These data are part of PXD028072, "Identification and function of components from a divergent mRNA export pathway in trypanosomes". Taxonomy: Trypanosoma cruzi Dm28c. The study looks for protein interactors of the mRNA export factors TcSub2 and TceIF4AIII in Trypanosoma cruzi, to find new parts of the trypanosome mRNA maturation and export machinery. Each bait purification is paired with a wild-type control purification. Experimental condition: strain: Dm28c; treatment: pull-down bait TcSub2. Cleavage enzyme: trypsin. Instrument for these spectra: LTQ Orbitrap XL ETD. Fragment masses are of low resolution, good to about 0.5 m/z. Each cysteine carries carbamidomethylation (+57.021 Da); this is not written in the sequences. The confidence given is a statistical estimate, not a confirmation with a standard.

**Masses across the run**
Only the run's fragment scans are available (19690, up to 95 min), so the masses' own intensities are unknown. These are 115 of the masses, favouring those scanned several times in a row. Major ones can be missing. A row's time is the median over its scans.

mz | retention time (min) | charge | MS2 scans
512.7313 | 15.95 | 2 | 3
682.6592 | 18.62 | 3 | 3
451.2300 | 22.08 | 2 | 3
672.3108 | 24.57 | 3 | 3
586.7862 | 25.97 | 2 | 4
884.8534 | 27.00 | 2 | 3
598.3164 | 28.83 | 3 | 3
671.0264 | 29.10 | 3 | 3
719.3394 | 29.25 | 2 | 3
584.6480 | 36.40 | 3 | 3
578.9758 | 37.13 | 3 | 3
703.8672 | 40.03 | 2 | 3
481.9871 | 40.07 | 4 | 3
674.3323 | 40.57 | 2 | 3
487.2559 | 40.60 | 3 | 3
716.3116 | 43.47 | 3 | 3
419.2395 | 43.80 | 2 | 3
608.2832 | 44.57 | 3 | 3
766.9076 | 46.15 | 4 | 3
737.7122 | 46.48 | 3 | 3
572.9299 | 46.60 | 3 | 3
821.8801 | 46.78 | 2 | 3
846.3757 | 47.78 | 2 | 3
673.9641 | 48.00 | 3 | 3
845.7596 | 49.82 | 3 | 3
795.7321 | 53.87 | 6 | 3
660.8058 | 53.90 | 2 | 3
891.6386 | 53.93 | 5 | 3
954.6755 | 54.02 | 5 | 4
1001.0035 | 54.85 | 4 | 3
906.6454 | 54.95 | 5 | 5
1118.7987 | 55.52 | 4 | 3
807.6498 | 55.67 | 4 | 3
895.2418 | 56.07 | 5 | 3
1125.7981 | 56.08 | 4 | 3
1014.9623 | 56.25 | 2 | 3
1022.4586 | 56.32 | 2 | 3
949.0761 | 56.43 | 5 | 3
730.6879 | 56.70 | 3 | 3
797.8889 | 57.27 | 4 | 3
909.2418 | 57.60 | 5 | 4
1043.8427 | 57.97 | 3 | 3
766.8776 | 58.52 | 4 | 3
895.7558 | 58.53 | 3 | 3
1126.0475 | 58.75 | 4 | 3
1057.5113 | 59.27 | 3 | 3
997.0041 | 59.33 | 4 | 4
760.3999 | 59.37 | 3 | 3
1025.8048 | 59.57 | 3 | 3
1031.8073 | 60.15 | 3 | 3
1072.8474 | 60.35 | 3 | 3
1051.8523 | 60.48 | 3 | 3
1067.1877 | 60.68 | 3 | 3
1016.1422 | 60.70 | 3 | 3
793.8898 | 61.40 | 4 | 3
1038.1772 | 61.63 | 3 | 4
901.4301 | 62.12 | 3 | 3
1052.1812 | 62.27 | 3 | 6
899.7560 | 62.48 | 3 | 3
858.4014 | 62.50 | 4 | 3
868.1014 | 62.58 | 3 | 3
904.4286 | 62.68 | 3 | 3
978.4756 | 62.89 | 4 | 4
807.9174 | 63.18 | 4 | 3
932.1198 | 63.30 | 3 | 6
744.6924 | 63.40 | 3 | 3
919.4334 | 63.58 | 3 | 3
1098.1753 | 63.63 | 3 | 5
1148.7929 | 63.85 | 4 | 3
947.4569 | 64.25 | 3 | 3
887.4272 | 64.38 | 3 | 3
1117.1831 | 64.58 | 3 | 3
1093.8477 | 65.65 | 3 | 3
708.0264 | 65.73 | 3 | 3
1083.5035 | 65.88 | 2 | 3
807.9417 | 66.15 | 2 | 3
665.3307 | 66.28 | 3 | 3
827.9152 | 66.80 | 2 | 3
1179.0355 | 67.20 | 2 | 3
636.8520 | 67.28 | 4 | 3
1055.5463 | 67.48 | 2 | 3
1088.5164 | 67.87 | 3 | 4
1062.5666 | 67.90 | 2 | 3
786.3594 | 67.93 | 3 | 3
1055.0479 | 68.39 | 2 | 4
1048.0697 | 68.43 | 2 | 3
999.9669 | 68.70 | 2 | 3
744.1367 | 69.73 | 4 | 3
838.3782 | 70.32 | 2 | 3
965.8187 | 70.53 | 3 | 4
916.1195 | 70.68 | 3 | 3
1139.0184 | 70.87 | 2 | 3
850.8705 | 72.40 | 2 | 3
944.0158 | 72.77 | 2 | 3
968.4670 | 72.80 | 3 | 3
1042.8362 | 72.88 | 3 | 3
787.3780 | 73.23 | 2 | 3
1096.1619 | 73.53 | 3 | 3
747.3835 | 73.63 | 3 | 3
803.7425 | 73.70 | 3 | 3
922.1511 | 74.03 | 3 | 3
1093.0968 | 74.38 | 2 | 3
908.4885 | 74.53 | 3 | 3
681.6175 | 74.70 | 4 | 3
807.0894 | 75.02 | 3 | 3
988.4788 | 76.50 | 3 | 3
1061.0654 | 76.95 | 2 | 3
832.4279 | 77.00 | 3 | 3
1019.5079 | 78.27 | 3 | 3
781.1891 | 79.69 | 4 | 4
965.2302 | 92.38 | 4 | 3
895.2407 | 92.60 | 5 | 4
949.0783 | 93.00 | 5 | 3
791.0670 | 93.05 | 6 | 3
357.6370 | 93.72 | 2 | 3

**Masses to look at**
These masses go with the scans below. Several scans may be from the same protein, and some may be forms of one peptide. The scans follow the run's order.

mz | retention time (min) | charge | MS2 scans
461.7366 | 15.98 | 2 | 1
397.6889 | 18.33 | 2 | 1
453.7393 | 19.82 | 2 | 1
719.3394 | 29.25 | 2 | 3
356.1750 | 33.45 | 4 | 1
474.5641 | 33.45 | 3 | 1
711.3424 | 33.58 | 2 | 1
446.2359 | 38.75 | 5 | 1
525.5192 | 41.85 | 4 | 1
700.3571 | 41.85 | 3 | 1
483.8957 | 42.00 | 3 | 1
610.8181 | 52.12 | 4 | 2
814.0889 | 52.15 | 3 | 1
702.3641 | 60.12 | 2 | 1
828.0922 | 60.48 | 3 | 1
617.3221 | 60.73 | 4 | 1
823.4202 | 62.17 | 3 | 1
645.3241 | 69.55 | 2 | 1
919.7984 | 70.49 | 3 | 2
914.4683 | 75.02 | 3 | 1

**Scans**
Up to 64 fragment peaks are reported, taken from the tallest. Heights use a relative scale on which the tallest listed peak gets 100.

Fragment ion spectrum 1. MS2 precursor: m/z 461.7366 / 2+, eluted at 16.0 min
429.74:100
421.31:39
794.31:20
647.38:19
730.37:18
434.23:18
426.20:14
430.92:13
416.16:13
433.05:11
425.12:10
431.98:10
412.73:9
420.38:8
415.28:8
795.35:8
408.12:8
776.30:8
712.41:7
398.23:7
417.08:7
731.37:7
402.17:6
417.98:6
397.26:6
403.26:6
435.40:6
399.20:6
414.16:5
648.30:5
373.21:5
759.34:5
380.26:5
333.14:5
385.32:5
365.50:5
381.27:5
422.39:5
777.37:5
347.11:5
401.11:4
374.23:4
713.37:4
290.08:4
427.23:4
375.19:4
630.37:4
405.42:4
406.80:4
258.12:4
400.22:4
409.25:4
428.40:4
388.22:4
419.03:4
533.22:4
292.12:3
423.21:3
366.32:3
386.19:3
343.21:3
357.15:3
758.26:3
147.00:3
Candidates:
#1 KM(+15.99)NVSAEK (firm)
Protein: Pyruvate, phosphate dikinase (ppdk2, Q9GN79)
Assigned peaks: y1 at 147.00, y3 at 347.11, b3-NH3 at 373.21, y4-H2O at 416.16, y4 at 434.23, y4 isotope at 435.40, y5 at 533.22, y6 or b6 at 647.38, b7-H2O at 758.26, b7-NH3 at 759.34, y7 at 794.31, y7 isotope at 795.35

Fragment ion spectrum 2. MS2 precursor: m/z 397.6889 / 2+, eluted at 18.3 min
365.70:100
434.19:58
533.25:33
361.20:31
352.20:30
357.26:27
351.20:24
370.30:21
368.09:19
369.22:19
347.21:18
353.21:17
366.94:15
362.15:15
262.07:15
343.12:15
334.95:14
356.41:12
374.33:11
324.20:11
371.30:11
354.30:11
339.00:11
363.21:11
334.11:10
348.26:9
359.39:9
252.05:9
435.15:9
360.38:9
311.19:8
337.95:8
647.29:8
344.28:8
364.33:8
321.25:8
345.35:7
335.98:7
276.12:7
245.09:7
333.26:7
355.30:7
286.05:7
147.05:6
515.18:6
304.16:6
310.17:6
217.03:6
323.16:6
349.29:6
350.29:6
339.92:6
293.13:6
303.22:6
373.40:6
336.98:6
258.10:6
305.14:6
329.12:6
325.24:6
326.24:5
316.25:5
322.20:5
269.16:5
Against scan 1, the neutral mass is about 128.10 Da lighter. The peaks in common include that scan's y1, y3, y4 and y5.
Candidates:
#1 M(+15.99)NVSAEK (firm)
Protein: Pyruvate, phosphate dikinase (ppdk2, Q9GN79)
Assigned peaks: y1 at 147.05, b2-NH3 at 245.09, b2 at 262.07, y2 at 276.12, y6^2 at 324.20, y3-H2O at 329.12, b3-H2O at 343.12, y3 at 347.21, b3 at 361.20, y4 at 434.19, y4 isotope at 435.15, y5-H2O at 515.18, y5 at 533.25, y6 at 647.29

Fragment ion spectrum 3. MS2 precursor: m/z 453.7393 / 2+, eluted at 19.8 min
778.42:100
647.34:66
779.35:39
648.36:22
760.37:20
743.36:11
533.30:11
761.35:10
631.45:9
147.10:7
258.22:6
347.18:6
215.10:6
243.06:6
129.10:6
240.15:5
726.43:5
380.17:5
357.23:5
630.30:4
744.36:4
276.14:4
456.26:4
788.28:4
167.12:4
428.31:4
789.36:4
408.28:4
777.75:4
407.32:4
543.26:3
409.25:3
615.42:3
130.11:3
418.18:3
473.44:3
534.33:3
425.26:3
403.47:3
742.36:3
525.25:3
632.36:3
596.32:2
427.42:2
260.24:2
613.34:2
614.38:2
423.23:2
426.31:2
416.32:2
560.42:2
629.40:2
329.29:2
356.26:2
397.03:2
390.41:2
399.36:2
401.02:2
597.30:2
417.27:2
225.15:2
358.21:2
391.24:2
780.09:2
Relative to scan 1, the neutral mass is about 15.99 Da lighter. Shared peaks include scan 1's y1, y3 and y5. Shifted by that mass: scan 1's y7 to 778.42.
Candidates:
#1 KMNVSAEK (firm)
Protein: Pyruvate, phosphate dikinase (ppdk2, Q9GN79)
Assigned peaks: y1-H2O at 129.10, y1 at 147.10, b2-NH3 at 243.06, b2 at 260.24, y2 at 276.14, y3-H2O at 329.29, y3 at 347.18, b3-H2O at 356.26, b3-NH3 at 357.23, y4-H2O at 416.32, b4-NH3 at 456.26, y5 at 533.30, y5 isotope at 534.33, b5-NH3 at 543.26, b5 at 560.42, b6-H2O at 613.34, y6-H2O at 629.40, y6-NH3 at 630.30, b6 at 631.45, b6 isotope at 632.36, y6 at 647.34, y6 isotope at 648.36, b7-H2O at 742.36, b7-NH3 at 743.36, b7-NH3 isotope at 744.36, b7 at 760.37, y7 at 778.42, y7 isotope at 779.35

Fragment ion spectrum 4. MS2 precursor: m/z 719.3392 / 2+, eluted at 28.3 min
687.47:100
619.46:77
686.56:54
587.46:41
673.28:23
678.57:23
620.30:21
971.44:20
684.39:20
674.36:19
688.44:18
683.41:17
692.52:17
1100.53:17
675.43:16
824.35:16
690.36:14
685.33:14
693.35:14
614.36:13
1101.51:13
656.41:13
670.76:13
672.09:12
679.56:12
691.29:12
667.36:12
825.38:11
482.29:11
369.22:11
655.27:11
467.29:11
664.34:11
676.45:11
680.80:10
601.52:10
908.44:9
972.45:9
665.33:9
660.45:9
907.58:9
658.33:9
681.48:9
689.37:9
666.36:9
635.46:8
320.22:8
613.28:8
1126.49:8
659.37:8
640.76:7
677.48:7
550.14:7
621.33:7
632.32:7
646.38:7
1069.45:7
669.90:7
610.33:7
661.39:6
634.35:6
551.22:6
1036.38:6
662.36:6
Candidates:
#1 SLHEM(+15.99)NPMLGHR (firm)
Protein: Pyruvate, phosphate dikinase (ppdk2, Q9GN79)
Assigned peaks: b3-H2O at 320.22, y3 at 369.22, b4 at 467.29, y4 at 482.29, y10-H2O^2 at 610.33, y5 at 613.28, b5 at 614.36, y10^2 at 619.46, b11^2 at 632.32, y7 at 824.35, y8 at 971.44, y8 isotope at 972.45, b9 at 1069.45, y9 at 1100.53, y9 isotope at 1101.51, b10 at 1126.49

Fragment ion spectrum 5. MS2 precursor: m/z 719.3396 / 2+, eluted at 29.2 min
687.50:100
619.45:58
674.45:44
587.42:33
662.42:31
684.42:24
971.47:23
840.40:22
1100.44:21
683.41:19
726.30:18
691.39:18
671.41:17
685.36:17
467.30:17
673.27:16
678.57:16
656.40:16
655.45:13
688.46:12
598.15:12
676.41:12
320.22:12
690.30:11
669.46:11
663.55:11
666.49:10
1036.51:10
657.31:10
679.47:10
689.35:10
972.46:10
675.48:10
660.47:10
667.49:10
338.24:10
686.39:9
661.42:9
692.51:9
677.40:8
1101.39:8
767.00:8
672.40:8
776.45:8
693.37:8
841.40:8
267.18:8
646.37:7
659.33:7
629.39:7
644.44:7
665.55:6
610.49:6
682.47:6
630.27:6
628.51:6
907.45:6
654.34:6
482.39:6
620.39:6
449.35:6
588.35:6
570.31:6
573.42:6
The same precursor as scan 4. A modification may sit on another residue here, which would move the fragments between the two sites. The peaks in common include scan 4's b4, y4, y8, y9 and y10^2.
Candidates:
#1 SLHEMNPM(+15.99)LGHR (firm)
Protein: Pyruvate, phosphate dikinase (ppdk2, Q9GN79)
Assigned peaks: b3-H2O at 320.22, b3 at 338.24, b4 at 467.30, y4 at 482.39, a5 at 570.31, b5 at 598.15, y10^2 at 619.45, y5 at 629.39, y6 at 726.30, y7 at 840.40, y7 isotope at 841.40, y8 at 971.47, y8 isotope at 972.46, y9 at 1100.44, y9 isotope at 1101.39

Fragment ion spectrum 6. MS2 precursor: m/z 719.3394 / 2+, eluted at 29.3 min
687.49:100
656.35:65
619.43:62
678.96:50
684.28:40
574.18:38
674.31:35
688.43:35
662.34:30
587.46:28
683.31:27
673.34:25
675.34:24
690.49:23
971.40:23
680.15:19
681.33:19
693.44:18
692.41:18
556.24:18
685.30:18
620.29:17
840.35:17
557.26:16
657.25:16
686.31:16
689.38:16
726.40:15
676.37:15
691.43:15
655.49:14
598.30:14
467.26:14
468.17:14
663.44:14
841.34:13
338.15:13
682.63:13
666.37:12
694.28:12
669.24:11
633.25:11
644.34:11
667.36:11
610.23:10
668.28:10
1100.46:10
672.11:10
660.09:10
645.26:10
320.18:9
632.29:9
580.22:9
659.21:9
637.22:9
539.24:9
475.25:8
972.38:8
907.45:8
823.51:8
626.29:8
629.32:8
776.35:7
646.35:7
The same precursor as scan 4. A modification may sit on another residue here, which would move the fragments between the two sites. The peaks in common include that scan's b4, y8, y9 and y10^2.
Candidates:
#1 SLHEMNPM(+15.99)LGHR (firm)
Protein: Pyruvate, phosphate dikinase (ppdk2, Q9GN79)
Assigned peaks: b3-H2O at 320.18, b3 at 338.15, b4 at 467.26, b5-H2O at 580.22, b5 at 598.30, y10^2 at 619.43, y5 at 629.32, y6 at 726.40, y7-NH3 at 823.51, y7 at 840.35, y8 at 971.40, y8 isotope at 972.38, y9 at 1100.46

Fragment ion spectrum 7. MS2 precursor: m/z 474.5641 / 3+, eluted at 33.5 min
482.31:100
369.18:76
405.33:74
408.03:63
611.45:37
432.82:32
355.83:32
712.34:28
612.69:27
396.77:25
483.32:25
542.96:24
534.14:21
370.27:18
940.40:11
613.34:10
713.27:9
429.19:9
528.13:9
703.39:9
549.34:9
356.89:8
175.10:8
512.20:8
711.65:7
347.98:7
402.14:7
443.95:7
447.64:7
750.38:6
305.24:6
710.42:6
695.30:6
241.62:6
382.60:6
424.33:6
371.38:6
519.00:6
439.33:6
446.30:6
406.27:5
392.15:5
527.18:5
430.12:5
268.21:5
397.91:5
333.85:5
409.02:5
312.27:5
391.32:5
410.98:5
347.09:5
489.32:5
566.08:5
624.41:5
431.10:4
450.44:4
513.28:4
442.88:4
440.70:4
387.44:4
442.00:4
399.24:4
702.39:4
Compared with scan 4, this peptide measures about 15.99 Da lighter. The peaks in common include scan 4's y3, y4 and y5. Shifted by that mass, divided by the ion's charge: scan 4's b11^2 to 624.41, y10^2 to 611.45.
Candidates:
#1 SLHEMNPMLGHR (firm)
Protein: Pyruvate, phosphate dikinase (ppdk2, Q9GN79)
Assigned peaks: y1 at 175.10, y4^2 at 241.62, y2 at 312.27, y6^2 at 355.83, y3 at 369.18, y3 isotope at 370.27, b7^2 at 405.33, y10^3 at 408.03, y4 at 482.31, y4 isotope at 483.32, y9^2 at 542.96, y10^2 at 611.45, y5 at 613.34, b11^2 at 624.41, b6-NH3 at 695.30, y6 at 710.42, b6 at 712.34, b6 isotope at 713.27, b8 at 940.40

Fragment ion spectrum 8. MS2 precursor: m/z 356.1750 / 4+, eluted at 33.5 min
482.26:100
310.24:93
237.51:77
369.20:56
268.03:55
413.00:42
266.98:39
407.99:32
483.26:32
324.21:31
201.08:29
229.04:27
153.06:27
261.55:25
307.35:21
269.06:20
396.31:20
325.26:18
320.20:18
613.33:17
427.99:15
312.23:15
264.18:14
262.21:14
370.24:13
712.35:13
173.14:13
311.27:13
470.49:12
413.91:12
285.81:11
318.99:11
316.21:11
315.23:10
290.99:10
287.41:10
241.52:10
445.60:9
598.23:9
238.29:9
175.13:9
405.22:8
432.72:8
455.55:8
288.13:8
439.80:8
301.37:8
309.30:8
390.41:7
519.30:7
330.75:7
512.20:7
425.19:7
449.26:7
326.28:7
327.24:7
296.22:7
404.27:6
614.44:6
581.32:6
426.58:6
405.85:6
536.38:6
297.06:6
Same neutral mass as scan 7, at another charge and at about the same time. The peaks in common include that scan's b6, b7^2, y1, y2, y3, y4, y5 and y10^3.
Candidates:
#1 SLHEMNPMLGHR (firm)
Protein: Pyruvate, phosphate dikinase (ppdk2, Q9GN79)
Assigned peaks: a2 at 173.14, y1 at 175.13, b2 at 201.08, y6^3 at 237.51, y5^2 at 307.35, a3 at 310.24, y2 at 312.23, b3-H2O at 320.20, y3 at 369.20, y3 isotope at 370.24, b7-H2O^2 at 396.31, b7^2 at 405.22, y10^3 at 407.99, y7^2 at 413.00, b4-H2O at 449.26, y4 at 482.26, y4 isotope at 483.26, b5 at 598.23, y5 at 613.33, y5 isotope at 614.44, b6 at 712.35

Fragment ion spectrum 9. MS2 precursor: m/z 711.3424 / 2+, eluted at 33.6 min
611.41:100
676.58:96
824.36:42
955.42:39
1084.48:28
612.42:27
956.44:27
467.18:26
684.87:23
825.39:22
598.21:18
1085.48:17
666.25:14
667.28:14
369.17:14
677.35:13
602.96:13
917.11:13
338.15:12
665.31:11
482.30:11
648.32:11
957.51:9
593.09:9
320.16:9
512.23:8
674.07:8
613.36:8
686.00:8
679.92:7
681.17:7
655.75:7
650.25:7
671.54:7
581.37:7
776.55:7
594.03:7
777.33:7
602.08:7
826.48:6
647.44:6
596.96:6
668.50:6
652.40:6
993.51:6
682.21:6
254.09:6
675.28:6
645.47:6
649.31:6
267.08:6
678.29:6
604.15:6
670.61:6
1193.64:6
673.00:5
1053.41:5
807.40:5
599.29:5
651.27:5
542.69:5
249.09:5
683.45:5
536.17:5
Same neutral mass as scan 7, at another charge and at about the same time. Recurring here: that scan's y3, y4, y9^2 and y10^2.
Candidates:
#1 SLHEMNPMLGHR (firm)
Protein: Pyruvate, phosphate dikinase (ppdk2, Q9GN79)
Assigned peaks: b3-H2O at 320.16, b3 at 338.15, y3 at 369.17, b4 at 467.18, y4 at 482.30, y9^2 at 542.69, b5 at 598.21, b5 isotope at 599.29, y10^2 at 611.41, y7-NH3 at 807.40, y7 at 824.36, y7 isotope at 825.39, y8 at 955.42, y8 isotope at 956.44, b9 at 1053.41, y9 at 1084.48, y9 isotope at 1085.48

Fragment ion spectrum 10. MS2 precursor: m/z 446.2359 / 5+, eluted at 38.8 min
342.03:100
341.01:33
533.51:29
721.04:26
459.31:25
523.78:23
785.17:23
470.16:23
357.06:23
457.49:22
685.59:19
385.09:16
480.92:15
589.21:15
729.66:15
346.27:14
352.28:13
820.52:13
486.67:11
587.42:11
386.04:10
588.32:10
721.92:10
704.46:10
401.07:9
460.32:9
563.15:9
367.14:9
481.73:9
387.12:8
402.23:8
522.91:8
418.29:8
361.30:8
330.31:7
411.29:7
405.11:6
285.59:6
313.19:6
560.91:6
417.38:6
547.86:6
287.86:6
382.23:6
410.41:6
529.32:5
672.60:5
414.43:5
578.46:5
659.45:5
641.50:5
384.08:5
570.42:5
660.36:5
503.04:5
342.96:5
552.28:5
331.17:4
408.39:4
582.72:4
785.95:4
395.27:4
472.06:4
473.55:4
Candidates:
#1 PPLHEFVPHEDAAQAELAKK (firm)
Protein: Pyruvate, phosphate dikinase (ppdk2, Q9GN79)
Assigned peaks: y3 at 346.27, y4 at 459.31, y4 isotope at 460.32, y10^2 at 522.91, y11^2 at 587.42, y5 at 588.32, y6 at 659.45, b12^2 at 685.59, y13^2 at 704.46, b13^2 at 721.04, b14^2 at 785.17, b7 or b15^2 at 820.52

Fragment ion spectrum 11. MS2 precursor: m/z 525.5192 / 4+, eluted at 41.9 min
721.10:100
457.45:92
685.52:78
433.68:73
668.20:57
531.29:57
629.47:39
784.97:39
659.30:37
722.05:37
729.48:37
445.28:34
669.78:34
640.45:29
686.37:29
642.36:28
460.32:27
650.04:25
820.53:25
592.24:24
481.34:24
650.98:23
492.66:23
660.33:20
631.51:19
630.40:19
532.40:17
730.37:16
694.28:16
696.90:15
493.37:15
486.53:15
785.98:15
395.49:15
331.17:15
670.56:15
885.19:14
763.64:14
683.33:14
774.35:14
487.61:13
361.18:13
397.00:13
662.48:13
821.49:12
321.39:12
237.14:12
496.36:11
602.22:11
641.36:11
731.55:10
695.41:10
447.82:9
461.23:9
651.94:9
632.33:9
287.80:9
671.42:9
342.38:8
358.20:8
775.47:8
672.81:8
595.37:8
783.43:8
Relative to scan 10, this peptide measures about 128.10 Da lighter. The peaks in common include scan 10's b12^2, b13^2 and b14^2. Shifted by that mass, divided by the ion's charge: that scan's y4 to 331.17 (y3 here), y5 to 460.32 (y4 here), y6 to 531.29 (y5 here), y13^2 to 640.45 (y12^2 here).
Candidates:
#1 PPLHEFVPHEDAAQAELAK (firm)
Protein: Pyruvate, phosphate dikinase (ppdk2, Q9GN79)
Assigned peaks: b5^2 at 287.80, y3 at 331.17, b6^2 at 361.18, b11^3 at 433.68, b4 at 445.28, b12^3 at 457.45, y4 at 460.32, y4 isotope at 461.23, y5 at 531.29, y5 isotope at 532.40, y12^2 at 640.45, y6-NH3 at 642.36, b11^2 at 650.04, y6 at 659.30, y6 isotope at 660.33, y18^3 at 668.20, b12^2 at 685.52, b13^2 at 721.10, y14^2 at 763.64, y8-H2O at 783.43, b14^2 at 784.97, b7 or b15^2 at 820.53, b16^2 at 885.19

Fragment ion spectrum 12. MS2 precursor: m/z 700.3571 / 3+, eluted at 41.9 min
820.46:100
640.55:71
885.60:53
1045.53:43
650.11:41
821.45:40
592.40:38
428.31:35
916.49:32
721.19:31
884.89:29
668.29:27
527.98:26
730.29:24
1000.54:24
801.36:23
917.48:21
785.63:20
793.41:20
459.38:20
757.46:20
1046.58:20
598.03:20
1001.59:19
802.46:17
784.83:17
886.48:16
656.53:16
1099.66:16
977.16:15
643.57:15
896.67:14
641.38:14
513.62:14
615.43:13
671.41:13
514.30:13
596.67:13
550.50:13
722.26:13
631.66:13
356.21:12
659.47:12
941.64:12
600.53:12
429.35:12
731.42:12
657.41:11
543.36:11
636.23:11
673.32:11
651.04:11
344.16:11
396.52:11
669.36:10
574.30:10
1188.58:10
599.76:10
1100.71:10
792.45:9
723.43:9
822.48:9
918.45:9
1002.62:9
The same neutral mass as scan 11, in a different charge state and at about the same time. Shared peaks include that scan's b11^2, b13^2, b14^2, b16^2, y6 and y12^2.
Candidates:
#1 PPLHEFVPHEDAAQAELAK (firm)
Protein: Pyruvate, phosphate dikinase (ppdk2, Q9GN79)
Assigned peaks: y5-NH3 or y10-H2O^2 at 514.30, b9^2 at 527.98, b5 at 574.30, b10^2 at 592.40, y12^2 at 640.55, b11^2 at 650.11, y6 at 659.47, b13^2 at 721.19, y7 at 730.29, y7 isotope at 731.42, b14^2 at 784.83, a7 at 792.45, y8 at 801.36, b7 or b15^2 at 820.46, b16^2 at 884.89, y16^2 at 896.67, y9 at 916.49, b17^2 at 941.64, b18^2 at 977.16, y10 at 1045.53, y10 isotope at 1046.58

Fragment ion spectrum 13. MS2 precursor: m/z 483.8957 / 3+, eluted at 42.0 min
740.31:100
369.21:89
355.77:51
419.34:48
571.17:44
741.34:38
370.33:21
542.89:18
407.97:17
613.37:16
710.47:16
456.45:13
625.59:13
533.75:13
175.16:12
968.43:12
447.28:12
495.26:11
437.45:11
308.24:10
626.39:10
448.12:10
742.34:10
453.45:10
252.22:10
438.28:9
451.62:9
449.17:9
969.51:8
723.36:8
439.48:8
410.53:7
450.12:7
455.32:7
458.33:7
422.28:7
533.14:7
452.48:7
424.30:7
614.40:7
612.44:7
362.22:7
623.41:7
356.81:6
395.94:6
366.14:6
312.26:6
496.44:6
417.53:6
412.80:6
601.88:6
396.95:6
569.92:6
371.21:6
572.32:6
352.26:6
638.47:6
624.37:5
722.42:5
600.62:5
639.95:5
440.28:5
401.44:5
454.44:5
Candidates:
#1 (+27.99)-SLHEMNPMLGHR (tentative)
#2 S(+27.99)LHEMNPMLGHR (speculative)
Protein: Pyruvate, phosphate dikinase (ppdk2, Q9GN79), if the peptide is right
Assigned peaks for the first candidate: y1 at 175.16, y2 at 312.26, y3-NH3 at 352.26, y6^2 at 355.77, b3 at 366.14, y3 at 369.21, y3 isotope at 370.33, y10^3 at 407.97, y7^2 at 412.80, b7^2 at 419.34, b4 at 495.26, y9-H2O^2 at 533.75, y9^2 at 542.89, b10^2 at 569.92, y5 at 613.37, y5 isotope at 614.40, b11^2 at 638.47, y6 at 710.47, b6-NH3 at 723.36, b6 at 740.31, b6 isotope at 741.34, b8 at 968.43, b8 isotope at 969.51

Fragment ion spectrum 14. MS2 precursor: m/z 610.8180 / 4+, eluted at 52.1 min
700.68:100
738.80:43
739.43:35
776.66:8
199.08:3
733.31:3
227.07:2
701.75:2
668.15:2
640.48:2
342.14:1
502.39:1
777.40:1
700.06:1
Candidates:
#1 LLDPPLHEFVPHEDAAQAELAK (tentative)
Protein: Pyruvate, phosphate dikinase (ppdk2, Q9GN79), if the peptide is right
Assigned peaks: a2 at 199.08, b2 at 227.07, y19^3 at 700.68, y20^3 at 738.80, y21^3 at 776.66

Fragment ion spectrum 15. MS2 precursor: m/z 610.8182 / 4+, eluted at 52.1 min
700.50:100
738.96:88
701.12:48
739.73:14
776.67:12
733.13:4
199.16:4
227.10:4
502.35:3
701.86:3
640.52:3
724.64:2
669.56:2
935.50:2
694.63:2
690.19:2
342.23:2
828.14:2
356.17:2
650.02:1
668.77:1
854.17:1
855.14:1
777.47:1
Candidates:
#1 LLDPPLHEFVPHEDAAQAELAK (good)
Protein: Pyruvate, phosphate dikinase (ppdk2, Q9GN79)
Assigned peaks: a2 at 199.16, b2 at 227.10, b3 at 342.23, y12^2 at 640.52, y19^3 at 700.50, y20^3 at 738.96, y21^3 at 776.67

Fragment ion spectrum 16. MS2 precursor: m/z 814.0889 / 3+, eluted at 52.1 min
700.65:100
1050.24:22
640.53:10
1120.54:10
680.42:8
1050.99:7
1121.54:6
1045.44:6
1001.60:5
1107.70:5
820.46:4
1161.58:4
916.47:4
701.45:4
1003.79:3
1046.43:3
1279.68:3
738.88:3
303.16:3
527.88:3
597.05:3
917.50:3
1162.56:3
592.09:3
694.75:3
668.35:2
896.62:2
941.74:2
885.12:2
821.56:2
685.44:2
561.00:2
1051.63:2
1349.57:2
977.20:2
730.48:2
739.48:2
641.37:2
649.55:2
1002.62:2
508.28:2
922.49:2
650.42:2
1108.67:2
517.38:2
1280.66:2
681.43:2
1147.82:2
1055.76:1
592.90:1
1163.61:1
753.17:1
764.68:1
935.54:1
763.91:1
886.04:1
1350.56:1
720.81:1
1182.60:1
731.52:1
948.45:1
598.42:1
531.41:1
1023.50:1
Same neutral mass as scan 15, in a different charge state and at about the same time. The peaks in common include scan 15's y12^2, y19^3 and y20^3.
Candidates:
#1 LLDPPLHEFVPHEDAAQAELAK (firm)
Protein: Pyruvate, phosphate dikinase (ppdk2, Q9GN79)
Assigned peaks: y12^2 at 640.53, y19^3 at 700.65, y20^3 at 738.88, b14^2 at 820.46, y16^2 at 896.62, y9 at 916.47, y9 isotope at 917.50, y18^2 at 1001.60, y10 at 1045.44, y10 isotope at 1046.43, y19^2 at 1050.24, y20^2 at 1107.70, b10 at 1161.58, b10 isotope at 1162.56, y12 at 1279.68, y12 isotope at 1280.66

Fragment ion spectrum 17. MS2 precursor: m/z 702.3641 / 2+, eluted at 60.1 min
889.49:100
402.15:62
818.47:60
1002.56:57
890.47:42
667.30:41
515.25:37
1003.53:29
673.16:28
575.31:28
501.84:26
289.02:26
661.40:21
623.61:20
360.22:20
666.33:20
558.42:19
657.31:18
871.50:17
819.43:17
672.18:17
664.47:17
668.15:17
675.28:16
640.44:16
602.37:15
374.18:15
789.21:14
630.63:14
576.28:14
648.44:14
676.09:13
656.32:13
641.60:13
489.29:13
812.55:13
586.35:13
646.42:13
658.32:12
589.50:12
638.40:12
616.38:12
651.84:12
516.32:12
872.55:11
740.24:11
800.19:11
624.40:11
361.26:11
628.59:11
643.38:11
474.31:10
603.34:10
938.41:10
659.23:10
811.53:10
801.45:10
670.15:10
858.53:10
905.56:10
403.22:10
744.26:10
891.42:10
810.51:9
Candidates:
#1 (+27.99)-EMILADTLEGRK (good)
Protein: Pyruvate, phosphate dikinase (ppdk2, Q9GN79)
Assigned peaks: b2 at 289.02, y3 at 360.22, a3 at 374.18, b3 at 402.15, b3 isotope at 403.22, y4 at 489.29, y9^2 at 501.84, b4 at 515.25, b4 isotope at 516.32, y10^2 or a5 at 558.42, b5 at 586.35, y5 at 602.37, y7-NH3 at 801.45, y7 at 818.47, y7 isotope at 819.43, y8-H2O at 871.50, y8-H2O isotope at 872.55, y8 at 889.49, y8 isotope at 890.47, y9 at 1002.56, y9 isotope at 1003.53

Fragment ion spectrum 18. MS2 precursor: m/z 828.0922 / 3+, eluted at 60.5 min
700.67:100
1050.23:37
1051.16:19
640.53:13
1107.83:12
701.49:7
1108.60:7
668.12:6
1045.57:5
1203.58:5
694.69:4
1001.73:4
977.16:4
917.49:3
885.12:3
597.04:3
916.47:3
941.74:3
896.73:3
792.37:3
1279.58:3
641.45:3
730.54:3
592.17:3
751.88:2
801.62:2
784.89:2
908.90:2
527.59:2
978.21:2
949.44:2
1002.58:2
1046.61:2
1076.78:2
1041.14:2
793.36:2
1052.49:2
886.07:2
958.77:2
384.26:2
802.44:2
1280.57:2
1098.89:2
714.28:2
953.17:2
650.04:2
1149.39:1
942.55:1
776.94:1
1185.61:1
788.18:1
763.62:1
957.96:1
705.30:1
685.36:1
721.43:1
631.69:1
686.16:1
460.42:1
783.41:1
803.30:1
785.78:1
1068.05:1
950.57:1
Compared with scan 16, the neutral mass is about 42.01 Da heavier. The peaks in common include scan 16's y10, y12, y12^2, y16^2, y18^2, y19^2, y19^3 and y20^2. Shifted by that mass: scan 16's b10 to 1203.58.
Candidates:
#1 (+42.01)-LLDPPLHEFVPHEDAAQAELAK (good)
Protein: Pyruvate, phosphate dikinase (ppdk2, Q9GN79)
Assigned peaks: y12^2 at 640.53, y19^3 at 700.67, y7 at 730.54, y8 at 801.62, y16^2 at 896.73, y9 at 916.47, y18^2 at 1001.73, y10 at 1045.57, y10 isotope at 1046.61, y19^2 at 1050.23, y20^2 at 1107.83, b10 at 1203.58, y12 at 1279.58, y12 isotope at 1280.57

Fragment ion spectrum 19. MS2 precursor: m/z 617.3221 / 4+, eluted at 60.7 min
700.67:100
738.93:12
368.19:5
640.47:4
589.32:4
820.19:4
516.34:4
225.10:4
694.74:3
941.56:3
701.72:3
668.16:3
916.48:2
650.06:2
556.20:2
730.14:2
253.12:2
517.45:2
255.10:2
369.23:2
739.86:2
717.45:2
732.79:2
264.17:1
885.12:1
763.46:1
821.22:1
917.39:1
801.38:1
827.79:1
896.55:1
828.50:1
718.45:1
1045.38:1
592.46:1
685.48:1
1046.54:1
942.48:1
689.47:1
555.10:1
Relative to scan 16, the neutral mass is about 26.01 Da heavier. Shared peaks include that scan's y9, y12^2, y19^3 and y20^3.
Candidates:
#1 (+26.02)-LLDPPLHEFVPHEDAAQAELAK (good)
Protein: Pyruvate, phosphate dikinase (ppdk2, Q9GN79)
Assigned peaks: a2 at 225.10, b2 at 253.12, b3 at 368.19, b3 isotope at 369.23, y12^2 at 640.47, y18^3 at 668.16, y19^3 at 700.67, y20^3 at 738.93, y9 at 916.48, y9 isotope at 917.39, b8 at 941.56, b8 isotope at 942.48

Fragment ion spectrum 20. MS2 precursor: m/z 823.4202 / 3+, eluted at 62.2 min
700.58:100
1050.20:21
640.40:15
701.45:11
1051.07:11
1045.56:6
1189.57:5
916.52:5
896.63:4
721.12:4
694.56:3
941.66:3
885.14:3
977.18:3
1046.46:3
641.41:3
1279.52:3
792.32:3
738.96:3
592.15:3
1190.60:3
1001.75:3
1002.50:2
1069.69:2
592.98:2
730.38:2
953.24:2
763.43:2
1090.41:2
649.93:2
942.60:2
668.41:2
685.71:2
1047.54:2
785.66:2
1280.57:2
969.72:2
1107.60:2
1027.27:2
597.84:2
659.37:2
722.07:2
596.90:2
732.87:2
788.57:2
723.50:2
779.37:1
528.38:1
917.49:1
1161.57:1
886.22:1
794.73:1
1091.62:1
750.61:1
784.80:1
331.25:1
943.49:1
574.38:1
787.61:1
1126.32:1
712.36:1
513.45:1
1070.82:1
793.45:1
Against scan 16, the neutral mass is about 27.99 Da heavier. Recurring here: scan 16's y9, y10, y12, y12^2, y18^2, y19^2 and y19^3. Shifted by that mass: scan 16's b10 to 1189.57.
Candidates:
#1 (+27.99)-LLDPPLHEFVPHEDAAQAELAK (good)
Protein: Pyruvate, phosphate dikinase (ppdk2, Q9GN79)
Assigned peaks: y12^2 at 640.40, y19^3 at 700.58, y7 at 730.38, y14^2 at 763.43, y9 at 916.52, y9 isotope at 917.49, y17^2 at 953.24, y18^2 at 1001.75, y10 at 1045.56, y10 isotope at 1046.46, y19^2 at 1050.20, b19^2 at 1069.69, b9 at 1090.41, b10 at 1189.57, b10 isotope at 1190.60, y12 at 1279.52, y12 isotope at 1280.57

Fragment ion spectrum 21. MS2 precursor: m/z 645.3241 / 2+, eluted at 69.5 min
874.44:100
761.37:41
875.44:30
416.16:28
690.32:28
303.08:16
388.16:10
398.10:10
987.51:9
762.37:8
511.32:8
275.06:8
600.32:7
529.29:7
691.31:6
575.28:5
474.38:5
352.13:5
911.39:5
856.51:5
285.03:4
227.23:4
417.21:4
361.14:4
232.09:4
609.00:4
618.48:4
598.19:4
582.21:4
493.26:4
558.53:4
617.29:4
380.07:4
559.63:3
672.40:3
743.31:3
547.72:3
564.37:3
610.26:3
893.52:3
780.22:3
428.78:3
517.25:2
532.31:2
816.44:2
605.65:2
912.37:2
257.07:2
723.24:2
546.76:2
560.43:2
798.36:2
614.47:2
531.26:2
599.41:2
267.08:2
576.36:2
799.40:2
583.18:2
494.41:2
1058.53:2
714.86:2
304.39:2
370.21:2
Candidates:
#1 (+26.02)-EM(+15.99)ILADTLEGR (fair)
Protein: Pyruvate, phosphate dikinase (ppdk2, Q9GN79), if the peptide is right
Assigned peaks: y2 at 232.09, a2 at 275.06, b2-H2O at 285.03, b2 at 303.08, y3 at 361.14, a3 at 388.16, b3-H2O at 398.10, b3 at 416.16, b3 isotope at 417.21, y4 at 474.38, b4-H2O at 511.32, b4 at 529.29, y5 at 575.28, y5 isotope at 576.36, b5-H2O at 582.21, b5-H2O isotope at 583.18, b5 at 600.32, y6-H2O at 672.40, y6 at 690.32, y6 isotope at 691.31, y7-H2O at 743.31, y7 at 761.37, y7 isotope at 762.37, b7-H2O at 798.36, b7 at 816.44, y8-H2O at 856.51, y8 at 874.44, y8 isotope at 875.44, b8-H2O at 911.39, b8-H2O isotope at 912.37, y9 at 987.51, b9 at 1058.53

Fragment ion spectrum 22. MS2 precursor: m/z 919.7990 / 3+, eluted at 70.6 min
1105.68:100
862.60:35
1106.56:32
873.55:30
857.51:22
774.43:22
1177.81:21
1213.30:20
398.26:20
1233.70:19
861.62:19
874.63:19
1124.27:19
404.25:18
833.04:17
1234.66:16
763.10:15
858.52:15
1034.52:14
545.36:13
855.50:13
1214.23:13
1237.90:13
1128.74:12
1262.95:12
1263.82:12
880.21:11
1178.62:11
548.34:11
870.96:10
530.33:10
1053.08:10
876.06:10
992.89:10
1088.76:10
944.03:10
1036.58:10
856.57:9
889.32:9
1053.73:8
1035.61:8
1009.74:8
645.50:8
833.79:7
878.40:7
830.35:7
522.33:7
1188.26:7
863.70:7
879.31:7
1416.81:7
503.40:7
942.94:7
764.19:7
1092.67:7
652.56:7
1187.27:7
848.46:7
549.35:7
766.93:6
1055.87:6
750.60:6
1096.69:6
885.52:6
Candidates:
#1 LGITYPEVYNM(+15.99)QVQAIM(+15.99)EAAVAVSK (firm)
Protein: Pyruvate, phosphate dikinase (ppdk2, Q9GN79)
Assigned peaks: y4 at 404.25, y5 at 503.40, b5-H2O at 530.33, b5 at 548.34, b13^2 at 763.10, y8 or b7 at 774.43, b8-H2O at 855.50, b8-H2O isotope at 856.57, y16^2 at 861.62, b15^2 at 862.60, b8 at 873.55, b8 isotope at 874.63, y17^2 at 942.94, y18^2 or b17^2 at 992.89, y10 at 1034.52, y10 isotope at 1035.61, b9 at 1036.58, b19^2 at 1092.67, y20-H2O^2 at 1096.69, y11 or y20^2 at 1105.68, b21^2 at 1177.81, y21^2 at 1187.27, b22^2 at 1213.30, y12 at 1233.70, y12 isotope at 1234.66, y22^2 at 1237.90, b23^2 at 1262.95

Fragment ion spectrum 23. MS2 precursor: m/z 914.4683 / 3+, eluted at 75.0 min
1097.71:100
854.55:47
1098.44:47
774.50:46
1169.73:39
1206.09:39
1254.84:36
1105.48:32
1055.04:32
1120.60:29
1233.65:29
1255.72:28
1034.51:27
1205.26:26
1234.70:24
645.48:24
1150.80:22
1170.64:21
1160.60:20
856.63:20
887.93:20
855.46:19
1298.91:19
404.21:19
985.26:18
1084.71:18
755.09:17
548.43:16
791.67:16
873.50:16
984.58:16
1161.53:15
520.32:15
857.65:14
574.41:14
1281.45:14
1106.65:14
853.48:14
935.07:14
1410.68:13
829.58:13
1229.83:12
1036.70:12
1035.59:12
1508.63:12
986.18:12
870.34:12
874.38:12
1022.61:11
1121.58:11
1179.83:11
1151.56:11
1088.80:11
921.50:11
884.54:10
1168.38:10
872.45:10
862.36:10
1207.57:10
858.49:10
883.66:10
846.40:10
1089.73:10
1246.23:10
Compared with scan 22, the neutral mass is about 15.99 Da lighter. Recurring here: that scan's b5, b8, b9, y4, y10 and y12. Moved by the same mass, divided by the ion's charge: that scan's b13^2 to 755.09, b15^2 to 854.55, b19^2 to 1084.71, b21^2 to 1169.73, b22^2 to 1205.26.
Candidates:
#1 LGITYPEVYNMQVQAIM(+15.99)EAAVAVSK (firm)
Protein: Pyruvate, phosphate dikinase (ppdk2, Q9GN79)
Assigned peaks: y4 at 404.21, b5 at 548.43, y6 at 574.41, y7 or b6 at 645.48, b13^2 at 755.09, y8 or b7 at 774.50, y16^2 at 853.48, b15^2 at 854.55, b8 at 873.50, y9 at 921.50, y17^2 at 935.07, y18^2 or b17^2 at 984.58, y10 at 1034.51, y10 isotope at 1035.59, b9 at 1036.70, b19^2 at 1084.71, y20^2 at 1097.71, y11 at 1105.48, y11 isotope at 1106.65, b10 at 1150.80, b21^2 at 1169.73, b22^2 at 1205.26, y22^2 at 1229.83, y12 at 1233.65, y12 isotope at 1234.70, b23^2 at 1254.84, b13 at 1508.63

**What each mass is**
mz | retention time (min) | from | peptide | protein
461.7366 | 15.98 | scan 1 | KM(+15.99)NVSAEK | ppdk2
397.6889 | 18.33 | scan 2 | M(+15.99)NVSAEK | ppdk2
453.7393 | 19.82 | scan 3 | KMNVSAEK | ppdk2
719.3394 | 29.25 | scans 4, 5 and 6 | SLHEM(+15.99)NPMLGHR | ppdk2
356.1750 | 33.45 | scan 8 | SLHEMNPMLGHR | ppdk2
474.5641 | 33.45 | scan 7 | SLHEMNPMLGHR | ppdk2
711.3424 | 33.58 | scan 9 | SLHEMNPMLGHR | ppdk2
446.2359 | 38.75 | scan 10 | PPLHEFVPHEDAAQAELAKK | ppdk2
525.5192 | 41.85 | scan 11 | PPLHEFVPHEDAAQAELAK | ppdk2
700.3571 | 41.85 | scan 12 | PPLHEFVPHEDAAQAELAK | ppdk2
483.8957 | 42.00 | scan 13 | (+27.99)-SLHEMNPMLGHR (only a guess) | ppdk2, if the peptide is right
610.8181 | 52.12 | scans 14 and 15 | LLDPPLHEFVPHEDAAQAELAK | ppdk2
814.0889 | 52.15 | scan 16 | LLDPPLHEFVPHEDAAQAELAK | ppdk2
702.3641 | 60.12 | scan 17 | (+27.99)-EMILADTLEGRK | ppdk2
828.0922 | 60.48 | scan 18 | (+42.01)-LLDPPLHEFVPHEDAAQAELAK | ppdk2
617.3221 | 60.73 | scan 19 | (+26.02)-LLDPPLHEFVPHEDAAQAELAK | ppdk2
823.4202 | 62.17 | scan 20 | (+27.99)-LLDPPLHEFVPHEDAAQAELAK | ppdk2
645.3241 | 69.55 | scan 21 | (+26.02)-EM(+15.99)ILADTLEGR (uncertain) | ppdk2, if the peptide is right
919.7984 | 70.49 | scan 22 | LGITYPEVYNM(+15.99)QVQAIM(+15.99)EAAVAVSK | ppdk2
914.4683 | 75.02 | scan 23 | LGITYPEVYNMQVQAIM(+15.99)EAAVAVSK | ppdk2

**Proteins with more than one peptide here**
- Scans 1, 2, 3, 4, 5, 6, 7, 8, 9, 10, 11, 12, 15, 16, 17, 18, 19, 20, 22 and 23: 8 peptides of Pyruvate, phosphate dikinase (ppdk2, Q9GN79). These scans cover residues 603-614, 644-673, 680-691 and 695-719 of its 913 residues. Scans 13, 14 and 21 may belong here too.